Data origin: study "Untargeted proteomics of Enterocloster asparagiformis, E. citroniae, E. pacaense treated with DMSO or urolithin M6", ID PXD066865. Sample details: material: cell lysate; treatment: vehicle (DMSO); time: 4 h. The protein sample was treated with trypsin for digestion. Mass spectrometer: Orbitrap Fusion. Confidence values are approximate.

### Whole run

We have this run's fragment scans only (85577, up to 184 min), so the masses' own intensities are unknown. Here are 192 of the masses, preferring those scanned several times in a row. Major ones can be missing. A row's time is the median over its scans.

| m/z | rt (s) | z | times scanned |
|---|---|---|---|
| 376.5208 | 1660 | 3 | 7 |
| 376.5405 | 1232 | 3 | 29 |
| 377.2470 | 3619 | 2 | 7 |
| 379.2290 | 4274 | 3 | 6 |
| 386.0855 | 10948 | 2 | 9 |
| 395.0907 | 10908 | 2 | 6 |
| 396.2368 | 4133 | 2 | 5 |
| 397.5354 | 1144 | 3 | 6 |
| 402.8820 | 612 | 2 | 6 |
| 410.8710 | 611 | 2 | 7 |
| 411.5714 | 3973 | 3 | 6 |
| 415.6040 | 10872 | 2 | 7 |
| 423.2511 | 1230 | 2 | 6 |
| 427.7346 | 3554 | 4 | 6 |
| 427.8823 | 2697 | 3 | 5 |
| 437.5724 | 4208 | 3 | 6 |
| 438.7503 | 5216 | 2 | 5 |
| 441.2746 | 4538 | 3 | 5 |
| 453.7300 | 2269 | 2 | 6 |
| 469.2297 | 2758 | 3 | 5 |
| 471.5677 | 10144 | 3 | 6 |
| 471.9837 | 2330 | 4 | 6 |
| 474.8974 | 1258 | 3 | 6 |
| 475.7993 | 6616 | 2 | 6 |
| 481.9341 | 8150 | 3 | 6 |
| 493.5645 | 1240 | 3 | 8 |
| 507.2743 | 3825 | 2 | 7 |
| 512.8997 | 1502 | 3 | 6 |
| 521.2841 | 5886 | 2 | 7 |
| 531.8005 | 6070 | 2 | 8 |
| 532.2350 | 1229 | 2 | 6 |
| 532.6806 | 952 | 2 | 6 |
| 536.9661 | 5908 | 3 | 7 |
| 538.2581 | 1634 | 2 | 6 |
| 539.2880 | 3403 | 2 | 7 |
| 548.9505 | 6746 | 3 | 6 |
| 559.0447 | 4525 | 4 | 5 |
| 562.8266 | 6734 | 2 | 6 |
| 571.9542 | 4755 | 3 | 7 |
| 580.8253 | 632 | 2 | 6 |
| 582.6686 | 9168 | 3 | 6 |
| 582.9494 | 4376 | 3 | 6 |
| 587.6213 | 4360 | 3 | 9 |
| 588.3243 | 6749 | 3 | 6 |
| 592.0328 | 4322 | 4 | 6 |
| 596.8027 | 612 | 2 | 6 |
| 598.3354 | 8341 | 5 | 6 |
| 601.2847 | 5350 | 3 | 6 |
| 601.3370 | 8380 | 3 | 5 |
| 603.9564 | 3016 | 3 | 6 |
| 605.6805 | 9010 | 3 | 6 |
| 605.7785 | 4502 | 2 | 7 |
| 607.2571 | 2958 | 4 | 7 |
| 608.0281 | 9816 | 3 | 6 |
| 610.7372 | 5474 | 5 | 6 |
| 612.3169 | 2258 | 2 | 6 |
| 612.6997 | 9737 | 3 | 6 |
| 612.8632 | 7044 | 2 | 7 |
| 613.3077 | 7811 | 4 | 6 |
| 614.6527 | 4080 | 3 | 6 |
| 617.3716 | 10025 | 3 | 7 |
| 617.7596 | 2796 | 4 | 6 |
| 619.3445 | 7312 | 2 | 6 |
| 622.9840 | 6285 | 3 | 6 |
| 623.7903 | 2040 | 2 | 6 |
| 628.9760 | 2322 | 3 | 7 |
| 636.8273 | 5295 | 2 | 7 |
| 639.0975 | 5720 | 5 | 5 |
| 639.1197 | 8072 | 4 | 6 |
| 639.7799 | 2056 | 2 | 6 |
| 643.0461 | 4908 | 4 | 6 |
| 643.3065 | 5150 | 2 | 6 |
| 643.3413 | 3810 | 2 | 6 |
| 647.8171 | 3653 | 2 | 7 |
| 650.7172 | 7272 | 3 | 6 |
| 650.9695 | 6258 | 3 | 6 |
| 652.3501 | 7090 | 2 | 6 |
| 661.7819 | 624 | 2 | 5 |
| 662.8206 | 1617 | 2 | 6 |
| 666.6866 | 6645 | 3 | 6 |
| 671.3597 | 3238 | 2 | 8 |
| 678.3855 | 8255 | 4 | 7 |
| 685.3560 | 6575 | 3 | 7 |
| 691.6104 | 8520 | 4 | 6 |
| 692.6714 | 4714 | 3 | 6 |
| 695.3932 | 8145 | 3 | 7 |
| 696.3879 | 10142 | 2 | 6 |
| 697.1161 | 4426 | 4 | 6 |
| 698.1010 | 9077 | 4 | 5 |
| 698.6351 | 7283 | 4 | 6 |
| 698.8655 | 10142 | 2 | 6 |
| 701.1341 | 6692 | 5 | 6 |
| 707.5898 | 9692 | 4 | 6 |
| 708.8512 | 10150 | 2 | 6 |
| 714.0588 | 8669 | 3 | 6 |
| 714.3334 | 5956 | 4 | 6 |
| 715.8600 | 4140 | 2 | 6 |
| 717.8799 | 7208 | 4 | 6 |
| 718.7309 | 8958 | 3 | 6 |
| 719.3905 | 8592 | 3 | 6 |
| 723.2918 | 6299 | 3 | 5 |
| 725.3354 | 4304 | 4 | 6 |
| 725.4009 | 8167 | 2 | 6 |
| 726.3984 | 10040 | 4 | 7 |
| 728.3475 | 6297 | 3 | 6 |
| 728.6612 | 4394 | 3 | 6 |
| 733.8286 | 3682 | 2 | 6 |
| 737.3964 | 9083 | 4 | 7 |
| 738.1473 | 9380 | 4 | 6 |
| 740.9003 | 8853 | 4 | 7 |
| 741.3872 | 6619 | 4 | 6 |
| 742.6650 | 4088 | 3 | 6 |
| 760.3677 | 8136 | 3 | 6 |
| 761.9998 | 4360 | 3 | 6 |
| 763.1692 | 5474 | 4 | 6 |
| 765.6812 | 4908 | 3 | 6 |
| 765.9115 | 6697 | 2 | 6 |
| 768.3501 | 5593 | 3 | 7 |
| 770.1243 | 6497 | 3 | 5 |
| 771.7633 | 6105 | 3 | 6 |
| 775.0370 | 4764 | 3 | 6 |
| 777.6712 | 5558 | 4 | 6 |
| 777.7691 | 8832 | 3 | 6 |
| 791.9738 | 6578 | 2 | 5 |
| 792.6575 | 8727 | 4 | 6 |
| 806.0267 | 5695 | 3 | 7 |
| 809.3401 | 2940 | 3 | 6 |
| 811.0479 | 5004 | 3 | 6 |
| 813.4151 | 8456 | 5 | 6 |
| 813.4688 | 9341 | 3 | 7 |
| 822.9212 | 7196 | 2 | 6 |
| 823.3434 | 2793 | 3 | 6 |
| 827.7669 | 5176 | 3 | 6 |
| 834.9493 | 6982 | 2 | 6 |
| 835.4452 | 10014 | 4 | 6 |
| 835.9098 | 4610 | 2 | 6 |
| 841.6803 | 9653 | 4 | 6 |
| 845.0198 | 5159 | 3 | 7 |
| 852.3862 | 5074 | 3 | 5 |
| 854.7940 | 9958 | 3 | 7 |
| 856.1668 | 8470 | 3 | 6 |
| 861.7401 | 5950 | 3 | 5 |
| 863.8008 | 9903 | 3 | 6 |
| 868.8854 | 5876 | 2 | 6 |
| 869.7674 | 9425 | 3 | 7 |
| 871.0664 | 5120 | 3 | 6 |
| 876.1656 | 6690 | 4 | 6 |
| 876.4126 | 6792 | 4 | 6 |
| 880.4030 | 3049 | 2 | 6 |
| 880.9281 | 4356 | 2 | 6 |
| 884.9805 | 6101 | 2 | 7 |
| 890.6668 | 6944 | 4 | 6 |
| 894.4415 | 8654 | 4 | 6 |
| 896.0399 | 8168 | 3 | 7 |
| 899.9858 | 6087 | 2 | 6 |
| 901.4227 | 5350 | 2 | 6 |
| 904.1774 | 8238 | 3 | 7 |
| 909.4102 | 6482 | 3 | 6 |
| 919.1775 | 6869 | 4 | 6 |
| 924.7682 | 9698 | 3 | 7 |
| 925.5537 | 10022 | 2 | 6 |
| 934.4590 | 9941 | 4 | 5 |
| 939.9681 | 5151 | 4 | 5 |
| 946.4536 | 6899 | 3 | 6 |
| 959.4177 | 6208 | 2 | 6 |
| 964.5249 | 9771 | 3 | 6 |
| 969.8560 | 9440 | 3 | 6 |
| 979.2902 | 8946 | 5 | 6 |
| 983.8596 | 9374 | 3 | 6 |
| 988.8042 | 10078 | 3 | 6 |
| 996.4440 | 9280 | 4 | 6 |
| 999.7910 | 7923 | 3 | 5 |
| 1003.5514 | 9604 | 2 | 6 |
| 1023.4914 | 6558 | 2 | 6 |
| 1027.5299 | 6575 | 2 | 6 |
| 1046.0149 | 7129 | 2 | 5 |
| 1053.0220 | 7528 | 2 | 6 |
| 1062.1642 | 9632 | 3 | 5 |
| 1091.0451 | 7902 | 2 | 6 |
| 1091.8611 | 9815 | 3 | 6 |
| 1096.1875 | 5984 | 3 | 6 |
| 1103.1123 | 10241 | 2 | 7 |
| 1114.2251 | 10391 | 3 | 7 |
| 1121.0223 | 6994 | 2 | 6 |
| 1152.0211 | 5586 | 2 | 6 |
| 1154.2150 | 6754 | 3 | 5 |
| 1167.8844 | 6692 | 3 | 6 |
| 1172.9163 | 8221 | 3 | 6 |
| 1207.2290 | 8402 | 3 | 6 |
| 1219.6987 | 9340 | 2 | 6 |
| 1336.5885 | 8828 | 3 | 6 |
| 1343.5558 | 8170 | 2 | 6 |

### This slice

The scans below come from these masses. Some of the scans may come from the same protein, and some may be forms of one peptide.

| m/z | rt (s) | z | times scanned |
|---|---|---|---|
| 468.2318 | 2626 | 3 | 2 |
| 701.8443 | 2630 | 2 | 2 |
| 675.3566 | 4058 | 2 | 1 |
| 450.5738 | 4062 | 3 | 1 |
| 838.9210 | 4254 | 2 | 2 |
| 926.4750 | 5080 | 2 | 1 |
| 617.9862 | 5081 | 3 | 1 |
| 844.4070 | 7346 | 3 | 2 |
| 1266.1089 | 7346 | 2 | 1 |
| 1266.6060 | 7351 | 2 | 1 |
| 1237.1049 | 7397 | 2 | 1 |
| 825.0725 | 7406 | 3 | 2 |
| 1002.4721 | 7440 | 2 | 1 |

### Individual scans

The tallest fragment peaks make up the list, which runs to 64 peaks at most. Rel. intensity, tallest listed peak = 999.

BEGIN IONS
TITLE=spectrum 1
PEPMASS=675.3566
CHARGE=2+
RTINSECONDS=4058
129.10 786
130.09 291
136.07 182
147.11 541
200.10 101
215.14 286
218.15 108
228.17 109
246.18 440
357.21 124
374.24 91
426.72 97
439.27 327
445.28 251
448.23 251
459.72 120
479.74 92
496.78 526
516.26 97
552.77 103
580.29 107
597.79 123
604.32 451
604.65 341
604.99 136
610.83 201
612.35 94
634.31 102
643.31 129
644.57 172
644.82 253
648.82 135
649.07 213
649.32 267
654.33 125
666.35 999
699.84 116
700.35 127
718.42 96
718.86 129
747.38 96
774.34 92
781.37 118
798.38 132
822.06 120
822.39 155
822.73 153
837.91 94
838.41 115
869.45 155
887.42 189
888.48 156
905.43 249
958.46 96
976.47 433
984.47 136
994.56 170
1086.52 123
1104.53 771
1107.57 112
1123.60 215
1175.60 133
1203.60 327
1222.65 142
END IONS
ID: EIDDRYIAQVK (0.99)
From: a variant or close relative of Phosphoglucomutase (ABID13_002388, A0A3E2VC02, Enterocloster citroniae)
Fragment assignments:
  129.10 y1-H2O
  130.09 y1-NH3
  136.07 Imm-Y
  147.11 y1
  200.10 int AQ
  215.14 a2
  228.17 y2-H2O
  246.18 y2
  357.21 y3-NH3
  374.24 y3
  439.27 y7 2+
  445.28 y4
  479.74 b8-H2O 2+
  496.78 y8 2+
  552.77 b9 2+
  610.83 y10 2+
  666.35 precursor-H2O 2+
  774.34 b6-H2O
  887.42 b7-H2O
  905.43 b7
  958.46 b8-H2O
  976.47 b8
  1086.52 b9-H2O
  1104.53 b9
  1107.57 y9
  1175.60 a10
  1203.60 b10

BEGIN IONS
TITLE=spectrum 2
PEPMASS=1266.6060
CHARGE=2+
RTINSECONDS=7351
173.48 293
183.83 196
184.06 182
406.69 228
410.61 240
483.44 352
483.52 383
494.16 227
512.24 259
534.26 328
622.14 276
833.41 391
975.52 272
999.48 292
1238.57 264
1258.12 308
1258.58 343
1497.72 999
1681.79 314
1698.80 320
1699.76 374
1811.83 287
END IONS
ID: IYQEWLSNPYFDEATKEELR isolated at M+1 (0.60)
From: Phosphoglucomutase (ABID13_002388, A0A3E2VC02, Enterocloster citroniae), if the peptide is right
Fragment assignments:
  534.26 b4
  833.41 b6
  975.52 y8
  999.48 y16 2+
  1497.72 y12
  1681.79 y14-NH3
  1698.80 y14

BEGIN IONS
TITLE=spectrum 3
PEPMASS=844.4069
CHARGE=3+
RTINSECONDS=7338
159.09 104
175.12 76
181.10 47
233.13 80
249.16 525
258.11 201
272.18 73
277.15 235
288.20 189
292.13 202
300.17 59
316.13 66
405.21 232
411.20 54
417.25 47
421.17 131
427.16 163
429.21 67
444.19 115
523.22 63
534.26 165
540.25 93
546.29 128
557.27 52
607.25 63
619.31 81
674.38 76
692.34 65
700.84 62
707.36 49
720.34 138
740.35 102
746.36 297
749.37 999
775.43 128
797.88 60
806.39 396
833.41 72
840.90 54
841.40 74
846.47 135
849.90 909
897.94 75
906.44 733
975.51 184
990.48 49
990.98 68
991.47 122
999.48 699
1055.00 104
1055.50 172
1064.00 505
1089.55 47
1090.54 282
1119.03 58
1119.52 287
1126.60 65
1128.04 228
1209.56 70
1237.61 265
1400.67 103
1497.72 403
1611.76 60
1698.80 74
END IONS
ID: IYQEWLSNPYFDEATKEELR (0.99)
From: Phosphoglucomutase (ABID13_002388, A0A3E2VC02, Enterocloster citroniae)
Fragment assignments:
  159.09 Imm-W
  175.12 y1
  249.16 a2
  258.11 int QE
  272.18 int WL-CO
  277.15 b2
  288.20 y2
  292.13 int YQ
  300.17 int WL
  316.13 int EW
  405.21 b3
  411.20 int EWL-H2O
  417.25 y3
  421.17 int YQE
  429.21 int EWL
  444.19 int QEW
  523.22 int PYFD
  534.26 b4
  546.29 y4
  557.27 int QEWL
  607.25 int YQEW
  619.31 y10 2+
  674.38 y5
  692.34 a5
  700.84 y11 2+
  720.34 b5
  749.37 y12 2+
  775.43 y6
  797.88 y13-NH3 2+
  806.39 y13 2+
  833.41 b6
  840.90 y14-H2O 2+
  841.40 y14-H2O 2+ isotope
  846.47 y7
  849.90 y14 2+
  897.94 y15-NH3 2+
  906.44 y15 2+
  975.51 y8
  990.48 y16-H2O 2+
  990.98 y16-NH3 2+
  991.47 y16-NH3 2+ isotope
  999.48 y16 2+
  1055.00 y17-H2O 2+
  1055.50 y17-NH3 2+
  1064.00 y17 2+
  1090.54 y9
  1119.03 y18-H2O 2+
  1119.52 y18-NH3 2+
  1128.04 y18 2+
  1209.56 y19 2+
  1237.61 y10
  1400.67 y11
  1497.72 y12
  1611.76 y13
  1698.80 y14

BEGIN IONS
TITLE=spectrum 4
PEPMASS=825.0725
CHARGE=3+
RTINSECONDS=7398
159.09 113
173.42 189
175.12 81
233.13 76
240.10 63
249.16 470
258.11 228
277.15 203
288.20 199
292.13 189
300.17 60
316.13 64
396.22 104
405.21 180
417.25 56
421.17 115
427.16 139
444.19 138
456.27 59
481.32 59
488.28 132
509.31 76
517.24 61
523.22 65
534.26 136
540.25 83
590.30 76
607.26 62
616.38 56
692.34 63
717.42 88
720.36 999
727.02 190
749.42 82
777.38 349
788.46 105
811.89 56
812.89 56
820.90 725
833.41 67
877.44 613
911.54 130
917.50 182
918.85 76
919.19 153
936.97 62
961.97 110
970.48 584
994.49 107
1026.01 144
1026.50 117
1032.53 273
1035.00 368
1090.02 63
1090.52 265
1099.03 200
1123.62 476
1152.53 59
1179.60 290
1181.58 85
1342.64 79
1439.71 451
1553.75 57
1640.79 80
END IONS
ID: IYQEWLSNPYFDEATKAELR (0.99)
From: a variant or close relative of Phosphoglucomutase (ABID13_002388, A0A3E2VC02, Enterocloster citroniae)
Fragment assignments:
  159.09 Imm-W
  175.12 y1
  240.10 int QE-H2O
  249.16 a2
  258.11 int QE
  277.15 b2
  288.20 y2
  292.13 int YQ
  300.17 int WL
  316.13 int EW
  405.21 b3
  417.25 y3
  421.17 int YQE
  444.19 int QEW
  488.28 y4
  523.22 int PYFD
  534.26 b4
  590.30 y10 2+
  616.38 y5
  717.42 y6
  720.36 y12 2+
  777.38 y13 2+
  788.46 y7
  811.89 y14-H2O 2+
  820.90 y14 2+
  833.41 b6
  877.44 y15 2+
  917.50 y8
  961.97 y16-NH3 2+
  970.48 y16 2+
  1026.50 y17-NH3 2+
  1032.53 y9
  1035.00 y17 2+
  1090.02 y18-H2O 2+
  1090.52 y18-NH3 2+
  1099.03 y18 2+
  1179.60 y10
  1342.64 y11
  1439.71 y12
  1553.75 y13
  1640.79 y14

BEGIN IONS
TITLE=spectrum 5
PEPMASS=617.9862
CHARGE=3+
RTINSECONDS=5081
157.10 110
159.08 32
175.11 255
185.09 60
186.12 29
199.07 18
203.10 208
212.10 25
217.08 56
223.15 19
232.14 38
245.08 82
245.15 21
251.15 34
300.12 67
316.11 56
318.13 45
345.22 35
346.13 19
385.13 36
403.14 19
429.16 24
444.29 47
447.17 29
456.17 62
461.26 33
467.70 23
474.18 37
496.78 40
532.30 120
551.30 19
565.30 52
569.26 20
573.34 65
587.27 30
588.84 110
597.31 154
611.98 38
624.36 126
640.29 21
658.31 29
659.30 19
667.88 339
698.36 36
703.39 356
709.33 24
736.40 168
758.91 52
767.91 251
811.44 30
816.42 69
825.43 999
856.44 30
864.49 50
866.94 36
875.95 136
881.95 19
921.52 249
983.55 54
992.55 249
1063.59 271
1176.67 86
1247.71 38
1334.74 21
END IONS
ID: TTDEASALAAGKYEVIGR (0.99)
From: a variant or close relative of Phosphoglucomutase (ABID13_002388, A0A3E2VC02, Enterocloster citroniae)
Fragment assignments:
  159.08 int AS
  175.11 a2
  185.09 b2-H2O
  186.12 int GK
  199.07 int TD-H2O
  203.10 b2
  217.08 int TD
  232.14 y2
  245.08 int DE
  300.12 b3-H2O
  316.11 int DEA
  318.13 b3
  345.22 y3
  346.13 int TDE
  403.14 int DEAS
  429.16 b4-H2O
  444.29 y4
  447.17 b4
  461.26 y8 2+
  496.78 y9 2+
  532.30 y10 2+
  573.34 y5
  588.84 y11 2+
  611.98 precursor-H2O 3+
  624.36 y12 2+
  667.88 y13 2+
  703.39 y14 2+
  736.40 y6
  758.91 y15-H2O 2+
  767.91 y15 2+
  816.42 y16-H2O 2+
  825.43 y16 2+
  864.49 y7
  866.94 y17-H2O 2+
  875.95 y17 2+
  921.52 y8
  992.55 y9
  1063.59 y10
  1176.67 y11
  1247.71 y12
  1334.74 y13

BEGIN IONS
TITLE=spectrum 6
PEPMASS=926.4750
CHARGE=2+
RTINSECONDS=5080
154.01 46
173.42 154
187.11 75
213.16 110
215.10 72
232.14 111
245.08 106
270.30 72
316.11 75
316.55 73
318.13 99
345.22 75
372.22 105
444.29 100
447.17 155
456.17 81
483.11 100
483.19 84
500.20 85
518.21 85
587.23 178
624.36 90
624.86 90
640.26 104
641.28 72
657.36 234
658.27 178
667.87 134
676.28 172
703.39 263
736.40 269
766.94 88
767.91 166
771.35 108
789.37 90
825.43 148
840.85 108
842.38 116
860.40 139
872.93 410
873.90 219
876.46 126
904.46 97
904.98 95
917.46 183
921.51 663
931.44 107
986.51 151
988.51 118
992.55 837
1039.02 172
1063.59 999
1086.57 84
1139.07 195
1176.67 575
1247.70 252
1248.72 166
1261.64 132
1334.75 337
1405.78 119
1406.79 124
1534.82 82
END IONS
The same neutral mass as scan 5, at another charge and at about the same time. Recurring here: scan 5's y11, y12, y12 2+, y13, y13 2+, y14 2+, y15 2+ and y16 2+.
ID: TTDEASALAAGKYEVIGR (0.99)
From: a variant or close relative of Phosphoglucomutase (ABID13_002388, A0A3E2VC02, Enterocloster citroniae)
Fragment assignments:
  213.16 int VI
  232.14 y2
  245.08 int DE
  316.11 int DEA
  318.13 b3
  345.22 y3
  444.29 y4
  447.17 b4
  500.20 b5-H2O
  518.21 b5
  587.23 b6-H2O
  624.36 y12 2+
  624.86 y12 2+ isotope
  658.27 b7-H2O
  667.87 y13 2+
  676.28 b7
  703.39 y14 2+
  736.40 y6
  767.91 y15 2+
  771.35 b8-H2O
  789.37 b8
  825.43 y16 2+
  842.38 b9-H2O
  860.40 b9
  917.46 precursor-H2O 2+
  921.51 y8
  931.44 b10
  992.55 y9
  1063.59 y10
  1176.67 y11
  1247.70 y12
  1334.75 y13
  1405.78 y14
  1406.79 y14 isotope
  1534.82 y15

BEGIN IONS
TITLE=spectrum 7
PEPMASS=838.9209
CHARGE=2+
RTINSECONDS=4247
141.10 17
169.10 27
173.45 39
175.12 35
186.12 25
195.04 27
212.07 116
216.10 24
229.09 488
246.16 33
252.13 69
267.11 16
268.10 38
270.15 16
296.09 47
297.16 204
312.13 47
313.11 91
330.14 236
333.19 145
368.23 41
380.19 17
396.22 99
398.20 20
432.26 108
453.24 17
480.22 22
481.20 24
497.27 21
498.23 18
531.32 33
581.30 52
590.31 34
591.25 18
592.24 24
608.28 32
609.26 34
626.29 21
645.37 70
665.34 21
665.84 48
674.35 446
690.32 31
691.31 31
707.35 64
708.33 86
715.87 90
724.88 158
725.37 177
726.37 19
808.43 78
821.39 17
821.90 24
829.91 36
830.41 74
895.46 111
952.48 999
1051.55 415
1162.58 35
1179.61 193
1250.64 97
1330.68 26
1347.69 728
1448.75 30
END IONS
ID: NNTPAQVGSYNVVSAR (0.99)
From: a variant or close relative of Phosphoglucomutase (ABID13_002388, A0A3E2VC02, Enterocloster citroniae)
Fragment assignments:
  141.10 int PA-CO
  169.10 int PA
  175.12 y1
  212.07 b2-NH3
  216.10 int NT
  229.09 b2
  246.16 y2
  252.13 int TPA-H2O
  270.15 int TPA
  297.16 int PAQ
  312.13 b3-H2O
  313.11 b3-NH3
  330.14 b3
  333.19 y3
  396.22 int PAQV
  398.20 int TPAQ
  432.26 y4
  453.24 int PAQVG
  480.22 b5-H2O
  481.20 b5-NH3
  498.23 b5
  531.32 y5
  581.30 y11-H2O 2+
  590.31 y11 2+
  608.28 b6-H2O
  609.26 b6-NH3
  626.29 b6
  645.37 y6
  665.34 y13-H2O 2+
  665.84 y13-NH3 2+
  674.35 y13 2+
  707.35 b7-H2O
  708.33 b7-NH3
  715.87 y14-H2O 2+
  724.88 y14 2+
  808.43 y7
  829.91 precursor-H2O 2+
  830.41 precursor-NH3 2+
  895.46 y8
  952.48 y9
  1051.55 y10
  1162.58 y11-NH3
  1179.61 y11
  1250.64 y12
  1330.68 y13-NH3
  1347.69 y13
  1448.75 y14

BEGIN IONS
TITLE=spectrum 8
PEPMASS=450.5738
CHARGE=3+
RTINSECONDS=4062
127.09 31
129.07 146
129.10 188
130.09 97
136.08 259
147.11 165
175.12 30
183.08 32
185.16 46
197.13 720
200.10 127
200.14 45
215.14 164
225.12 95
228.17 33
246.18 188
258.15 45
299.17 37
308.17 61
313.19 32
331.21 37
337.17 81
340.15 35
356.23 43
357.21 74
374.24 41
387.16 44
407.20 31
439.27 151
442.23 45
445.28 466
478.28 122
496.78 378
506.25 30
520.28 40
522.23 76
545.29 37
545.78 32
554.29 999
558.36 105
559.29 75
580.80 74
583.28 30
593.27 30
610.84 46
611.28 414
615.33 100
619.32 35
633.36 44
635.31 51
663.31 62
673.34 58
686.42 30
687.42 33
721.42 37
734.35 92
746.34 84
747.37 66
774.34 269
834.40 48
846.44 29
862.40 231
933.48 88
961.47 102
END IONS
The same neutral mass as scan 1, at another charge and at about the same time. Recurring here: that scan's y1, y2, y3, y4, y7 2+, y8 2+ and y10 2+.
ID: EIDDRYIAQVK (0.99)
From: a variant or close relative of Phosphoglucomutase (ABID13_002388, A0A3E2VC02, Enterocloster citroniae)
Fragment assignments:
  129.10 y1-H2O
  130.09 y1-NH3
  136.08 Imm-Y
  147.11 y1
  200.10 int AQ
  215.14 a2
  225.12 b2-H2O
  228.17 y2-H2O
  246.18 y2
  299.17 int AQV
  313.19 int IAQ
  340.15 b3-H2O
  356.23 y3-H2O
  357.21 y3-NH3
  374.24 y3
  387.16 int DDR
  439.27 y7 2+
  445.28 y4
  496.78 y8 2+
  545.29 y9-H2O 2+
  545.78 y9-NH3 2+
  554.29 y9 2+
  558.36 y5
  610.84 y10 2+
  611.28 b5-H2O
  721.42 y6
  774.34 b6-H2O

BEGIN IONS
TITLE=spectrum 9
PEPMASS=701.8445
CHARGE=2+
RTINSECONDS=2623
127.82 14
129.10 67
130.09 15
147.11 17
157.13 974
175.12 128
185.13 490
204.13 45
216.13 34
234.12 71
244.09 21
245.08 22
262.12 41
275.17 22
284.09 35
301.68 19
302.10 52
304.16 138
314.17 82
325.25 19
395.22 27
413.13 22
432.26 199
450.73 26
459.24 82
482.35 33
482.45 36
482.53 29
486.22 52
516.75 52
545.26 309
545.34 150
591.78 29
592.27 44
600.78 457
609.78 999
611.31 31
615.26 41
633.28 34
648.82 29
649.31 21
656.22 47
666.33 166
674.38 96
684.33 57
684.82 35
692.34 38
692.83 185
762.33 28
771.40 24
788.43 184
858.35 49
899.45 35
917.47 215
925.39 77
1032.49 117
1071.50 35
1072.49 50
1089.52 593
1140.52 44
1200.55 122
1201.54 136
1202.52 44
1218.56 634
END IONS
ID: AIEGDENEIKER (0.99)
From: Phosphoglucomutase (ABID13_002388, A0A3E2VC02, Enterocloster citroniae)
Fragment assignments:
  157.13 a2
  175.12 y1
  185.13 b2
  244.09 int EN
  245.08 int DE
  284.09 int EGD-H2O
  302.10 int EGD
  304.16 y2
  314.17 b3
  432.26 y3
  459.24 y7 2+
  486.22 b5
  516.75 y8 2+
  545.26 y9 2+
  545.34 y4
  600.78 y10-H2O 2+
  609.78 y10 2+
  615.26 b6
  666.33 y11 2+
  674.38 y5
  771.40 y6-NH3
  788.43 y6
  858.35 b8
  899.45 y7-H2O
  917.47 y7
  1032.49 y8
  1071.50 y9-H2O
  1072.49 y9-NH3
  1089.52 y9
  1200.55 y10-H2O
  1201.54 y10-H2O isotope
  1218.56 y10

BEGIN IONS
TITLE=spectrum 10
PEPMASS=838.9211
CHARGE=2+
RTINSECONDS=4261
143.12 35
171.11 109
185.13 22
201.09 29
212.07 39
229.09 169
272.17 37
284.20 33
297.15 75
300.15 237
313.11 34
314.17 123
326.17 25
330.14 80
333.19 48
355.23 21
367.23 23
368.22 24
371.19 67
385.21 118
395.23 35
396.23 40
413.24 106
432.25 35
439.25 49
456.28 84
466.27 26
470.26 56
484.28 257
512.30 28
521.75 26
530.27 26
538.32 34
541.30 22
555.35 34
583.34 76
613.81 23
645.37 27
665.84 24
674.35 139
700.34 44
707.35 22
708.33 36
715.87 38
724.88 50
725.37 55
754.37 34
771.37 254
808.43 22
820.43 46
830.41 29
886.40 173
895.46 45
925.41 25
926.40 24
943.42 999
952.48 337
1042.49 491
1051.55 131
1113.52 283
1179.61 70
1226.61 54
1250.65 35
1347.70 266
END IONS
Same precursor as scan 7 and at about the same time. The peaks in common include scan 7's y8, y9, y10, y11, y12, y13, y13 2+ and y14 2+.
ID: NNTPAQVGSYNVVSAR (0.99)
From: a variant or close relative of Phosphoglucomutase (ABID13_002388, A0A3E2VC02, Enterocloster citroniae)
Fragment assignments:
  212.07 b2-NH3
  229.09 b2
  297.15 int PAQ
  313.11 b3-NH3
  330.14 b3
  333.19 y3
  396.23 int PAQV
  432.25 y4
  645.37 y6
  665.84 y13-NH3 2+
  674.35 y13 2+
  707.35 b7-H2O
  708.33 b7-NH3
  715.87 y14-H2O 2+
  724.88 y14 2+
  808.43 y7
  830.41 precursor-NH3 2+
  895.46 y8
  952.48 y9
  1051.55 y10
  1179.61 y11
  1250.65 y12
  1347.70 y13

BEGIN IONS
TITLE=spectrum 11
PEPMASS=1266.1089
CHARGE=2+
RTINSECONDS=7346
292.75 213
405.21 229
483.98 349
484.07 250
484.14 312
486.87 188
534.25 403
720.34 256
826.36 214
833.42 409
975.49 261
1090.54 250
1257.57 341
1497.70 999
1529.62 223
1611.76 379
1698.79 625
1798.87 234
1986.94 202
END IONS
Same neutral mass as scan 3, in a different charge state and at about the same time. Recurring here: scan 3's b4, b5, b6, y8, y9, y12, y13 and y14.
ID: IYQEWLSNPYFDEATKEELR (0.90)
From: Phosphoglucomutase (ABID13_002388, A0A3E2VC02, Enterocloster citroniae)
Fragment assignments:
  405.21 b3
  534.25 b4
  720.34 b5
  833.42 b6
  975.49 y8
  1090.54 y9
  1257.57 precursor-NH3 2+
  1497.70 y12
  1611.76 y13
  1698.79 y14

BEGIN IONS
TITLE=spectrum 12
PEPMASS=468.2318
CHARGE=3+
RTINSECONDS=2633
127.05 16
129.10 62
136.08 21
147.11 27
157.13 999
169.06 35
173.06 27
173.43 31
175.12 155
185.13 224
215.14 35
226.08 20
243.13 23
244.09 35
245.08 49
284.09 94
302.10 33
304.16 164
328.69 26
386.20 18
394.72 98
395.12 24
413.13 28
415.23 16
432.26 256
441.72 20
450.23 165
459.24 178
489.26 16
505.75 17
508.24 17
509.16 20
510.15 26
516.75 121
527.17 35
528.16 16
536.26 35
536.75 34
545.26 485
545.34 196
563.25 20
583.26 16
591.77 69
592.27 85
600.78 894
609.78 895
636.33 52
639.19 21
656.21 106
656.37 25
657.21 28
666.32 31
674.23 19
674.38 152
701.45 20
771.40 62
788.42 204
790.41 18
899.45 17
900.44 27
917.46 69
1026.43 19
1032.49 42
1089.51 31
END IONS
The same neutral mass as scan 9, in a different charge state and at about the same time. Recurring here: that scan's y7, y7 2+, y8, y8 2+, y9, y9 2+, y10 2+ and y11 2+.
ID: AIEGDENEIKER (0.99)
From: Phosphoglucomutase (ABID13_002388, A0A3E2VC02, Enterocloster citroniae)
Fragment assignments:
  157.13 a2
  173.06 int GD
  175.12 y1
  185.13 b2
  215.14 int IE-CO
  226.08 int EN-H2O
  243.13 int IE
  244.09 int EN
  245.08 int DE
  284.09 int EGD-H2O
  302.10 int EGD
  304.16 y2
  328.69 y5-H2O 2+
  386.20 y6-NH3 2+
  394.72 y6 2+
  415.23 y3-NH3
  432.26 y3
  450.23 y7-H2O 2+
  459.24 y7 2+
  508.24 y8-NH3 2+
  516.75 y8 2+
  536.26 y9-H2O 2+
  536.75 y9-NH3 2+
  545.26 y9 2+
  545.34 y4
  600.78 y10-H2O 2+
  609.78 y10 2+
  656.37 y5-H2O
  666.32 y11 2+
  674.38 y5
  771.40 y6-NH3
  788.42 y6
  900.44 y7-NH3
  917.46 y7
  1032.49 y8
  1089.51 y9

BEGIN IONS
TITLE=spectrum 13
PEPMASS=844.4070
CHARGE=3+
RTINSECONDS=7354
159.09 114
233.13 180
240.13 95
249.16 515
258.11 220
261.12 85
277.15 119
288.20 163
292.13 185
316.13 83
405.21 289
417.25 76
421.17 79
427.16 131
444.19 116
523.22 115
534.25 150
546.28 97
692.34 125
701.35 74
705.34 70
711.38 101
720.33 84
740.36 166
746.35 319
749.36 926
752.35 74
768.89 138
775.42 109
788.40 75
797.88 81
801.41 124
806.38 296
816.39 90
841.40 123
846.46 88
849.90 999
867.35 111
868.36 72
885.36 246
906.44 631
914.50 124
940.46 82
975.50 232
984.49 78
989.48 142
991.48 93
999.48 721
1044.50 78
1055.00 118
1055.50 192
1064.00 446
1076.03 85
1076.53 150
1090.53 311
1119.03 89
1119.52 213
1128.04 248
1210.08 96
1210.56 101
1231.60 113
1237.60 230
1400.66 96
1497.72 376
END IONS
Same precursor as scan 3 and at about the same time. The peaks in common include scan 3's y12, y12 2+, y13 2+, y14 2+, y15 2+, y16 2+, y17 2+ and y18 2+.
ID: IYQEWLSNPYFDEATKEELR (0.99)
From: Phosphoglucomutase (ABID13_002388, A0A3E2VC02, Enterocloster citroniae)
Fragment assignments:
  159.09 Imm-W
  233.13 int PY-CO
  249.16 a2
  258.11 int QE
  261.12 int PY
  277.15 b2
  288.20 y2
  292.13 int YQ
  316.13 int EW
  405.21 b3
  417.25 y3
  421.17 int YQE
  444.19 int QEW
  523.22 int PYFD
  534.25 b4
  546.28 y4
  692.34 a5
  720.33 b5
  740.36 y12-H2O 2+
  749.36 y12 2+
  775.42 y6
  797.88 y13-NH3 2+
  806.38 y13 2+
  816.39 b6-NH3
  841.40 y14-NH3 2+
  846.46 y7
  849.90 y14 2+
  906.44 y15 2+
  975.50 y8
  999.48 y16 2+
  1055.00 y17-H2O 2+
  1055.50 y17-NH3 2+
  1064.00 y17 2+
  1090.53 y9
  1119.03 y18-H2O 2+
  1119.52 y18-NH3 2+
  1128.04 y18 2+
  1237.60 y10
  1400.66 y11
  1497.72 y12

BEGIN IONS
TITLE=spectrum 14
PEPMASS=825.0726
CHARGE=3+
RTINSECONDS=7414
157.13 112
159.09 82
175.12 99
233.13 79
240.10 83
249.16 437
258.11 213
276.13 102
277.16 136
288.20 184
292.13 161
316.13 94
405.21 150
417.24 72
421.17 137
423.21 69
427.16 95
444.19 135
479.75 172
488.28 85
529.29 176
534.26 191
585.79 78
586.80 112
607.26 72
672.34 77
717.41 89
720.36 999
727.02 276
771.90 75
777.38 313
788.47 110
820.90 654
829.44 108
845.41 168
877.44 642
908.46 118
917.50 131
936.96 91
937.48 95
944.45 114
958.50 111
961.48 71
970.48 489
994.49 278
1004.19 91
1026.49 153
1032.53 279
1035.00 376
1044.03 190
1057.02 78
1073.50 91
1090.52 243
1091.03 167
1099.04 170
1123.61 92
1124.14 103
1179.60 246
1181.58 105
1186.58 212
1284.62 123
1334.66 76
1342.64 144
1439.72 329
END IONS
The same precursor as scan 4 and at about the same time. Recurring here: that scan's y12, y12 2+, y13 2+, y14 2+, y15 2+, y16 2+, y17 2+ and y18 2+.
ID: IYQEWLSNPYFDEATKAELR (0.99)
From: a variant or close relative of Phosphoglucomutase (ABID13_002388, A0A3E2VC02, Enterocloster citroniae)
Fragment assignments:
  159.09 Imm-W
  175.12 y1
  240.10 int QE-H2O
  249.16 a2
  258.11 int QE
  277.16 b2
  288.20 y2
  292.13 int YQ
  316.13 int EW
  405.21 b3
  417.24 y3
  421.17 int YQE
  488.28 y4
  534.26 b4
  720.36 y12 2+
  777.38 y13 2+
  788.47 y7
  820.90 y14 2+
  877.44 y15 2+
  917.50 y8
  961.48 y16-H2O 2+
  970.48 y16 2+
  1026.49 y17-NH3 2+
  1032.53 y9
  1035.00 y17 2+
  1090.52 y18-NH3 2+
  1099.04 y18 2+
  1179.60 y10
  1439.72 y12

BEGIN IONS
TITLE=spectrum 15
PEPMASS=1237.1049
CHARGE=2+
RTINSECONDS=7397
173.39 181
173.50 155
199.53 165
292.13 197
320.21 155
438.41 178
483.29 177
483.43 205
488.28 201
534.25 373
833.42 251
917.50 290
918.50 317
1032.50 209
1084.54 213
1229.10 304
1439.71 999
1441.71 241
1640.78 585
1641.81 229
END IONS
The same neutral mass as scan 4, at another charge and at about the same time. Shared peaks include that scan's b4, b6, y4, y8, y12 and y14.
ID: IYQEWLSNPYFDEATKAELR (0.90)
From: a variant or close relative of Phosphoglucomutase (ABID13_002388, A0A3E2VC02, Enterocloster citroniae)
Fragment assignments:
  292.13 int YQ
  488.28 y4
  534.25 b4
  833.42 b6
  917.50 y8
  918.50 y8 isotope
  1439.71 y12
  1640.78 y14

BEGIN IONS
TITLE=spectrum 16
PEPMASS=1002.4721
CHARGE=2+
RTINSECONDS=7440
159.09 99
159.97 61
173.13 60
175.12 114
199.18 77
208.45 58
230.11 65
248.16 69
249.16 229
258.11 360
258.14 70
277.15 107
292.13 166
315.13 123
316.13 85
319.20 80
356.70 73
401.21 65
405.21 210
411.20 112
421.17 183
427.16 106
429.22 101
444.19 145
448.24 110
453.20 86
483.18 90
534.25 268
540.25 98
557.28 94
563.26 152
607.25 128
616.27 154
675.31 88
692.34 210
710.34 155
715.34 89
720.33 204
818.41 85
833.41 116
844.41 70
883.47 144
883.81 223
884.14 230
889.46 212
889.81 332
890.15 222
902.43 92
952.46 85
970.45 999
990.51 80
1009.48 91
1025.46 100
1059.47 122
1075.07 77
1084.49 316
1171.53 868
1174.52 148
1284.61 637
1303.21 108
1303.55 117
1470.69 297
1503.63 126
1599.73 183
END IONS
Compared with scan 15, this peptide measures about 469.27 Da lighter. The peaks in common include that scan's b4 and b6. Moved by the same mass: scan 15's y8 to 448.24 (y4 here), y12 to 970.45 (y8 here), y14 to 1171.53 (y10 here).
ID: IYQEWLSNPYFDEATK (0.99)
From: Phosphoglucomutase (ABID13_002388, A0A3E2VC02, Enterocloster citroniae)
Fragment assignments:
  159.09 Imm-W
  230.11 int QE-CO
  248.16 y2
  249.16 a2
  258.11 int QE
  277.15 b2
  292.13 int YQ
  316.13 int EW
  319.20 y3
  405.21 b3
  411.20 int EWL-H2O
  421.17 int YQE
  429.22 int EWL
  444.19 int QEW
  448.24 y4
  534.25 b4
  563.26 y5
  607.25 int YQEW
  692.34 a5
  710.34 y6
  720.33 b5
  833.41 b6
  902.43 b7-H2O
  970.45 y8
  1084.49 y9
  1171.53 y10
  1284.61 y11
  1470.69 y12
  1599.73 y13

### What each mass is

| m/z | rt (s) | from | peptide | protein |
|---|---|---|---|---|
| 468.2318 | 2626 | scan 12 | AIEGDENEIKER | Phosphoglucomutase (A0A3E2VC02) |
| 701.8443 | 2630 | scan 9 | AIEGDENEIKER | Phosphoglucomutase (A0A3E2VC02) |
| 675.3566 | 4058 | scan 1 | EIDDRYIAQVK | a variant or close relative of Phosphoglucomutase (A0A3E2VC02) |
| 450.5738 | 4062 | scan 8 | EIDDRYIAQVK | a variant or close relative of Phosphoglucomutase (A0A3E2VC02) |
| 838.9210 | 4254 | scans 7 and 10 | NNTPAQVGSYNVVSAR | a variant or close relative of Phosphoglucomutase (A0A3E2VC02) |
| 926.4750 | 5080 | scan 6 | TTDEASALAAGKYEVIGR | a variant or close relative of Phosphoglucomutase (A0A3E2VC02) |
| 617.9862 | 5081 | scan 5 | TTDEASALAAGKYEVIGR | a variant or close relative of Phosphoglucomutase (A0A3E2VC02) |
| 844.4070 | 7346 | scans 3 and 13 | IYQEWLSNPYFDEATKEELR | Phosphoglucomutase (A0A3E2VC02) |
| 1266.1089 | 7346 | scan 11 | IYQEWLSNPYFDEATKEELR | Phosphoglucomutase (A0A3E2VC02) |
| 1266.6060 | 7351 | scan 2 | IYQEWLSNPYFDEATKEELR isolated at M+1 (uncertain) | Phosphoglucomutase (A0A3E2VC02), if the peptide is right |
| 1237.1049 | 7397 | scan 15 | IYQEWLSNPYFDEATKAELR | a variant or close relative of Phosphoglucomutase (A0A3E2VC02) |
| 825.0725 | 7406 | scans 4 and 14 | IYQEWLSNPYFDEATKAELR | a variant or close relative of Phosphoglucomutase (A0A3E2VC02) |
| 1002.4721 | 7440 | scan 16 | IYQEWLSNPYFDEATK | Phosphoglucomutase (A0A3E2VC02) |

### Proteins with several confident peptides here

- Scans 1, 3, 4, 5, 6, 7, 8, 9, 10, 11, 12, 13, 14, 15 and 16: 7 peptides of Phosphoglucomutase (ABID13_002388, A0A3E2VC02, Enterocloster citroniae) or of its close relatives. Scan 2 may belong here too.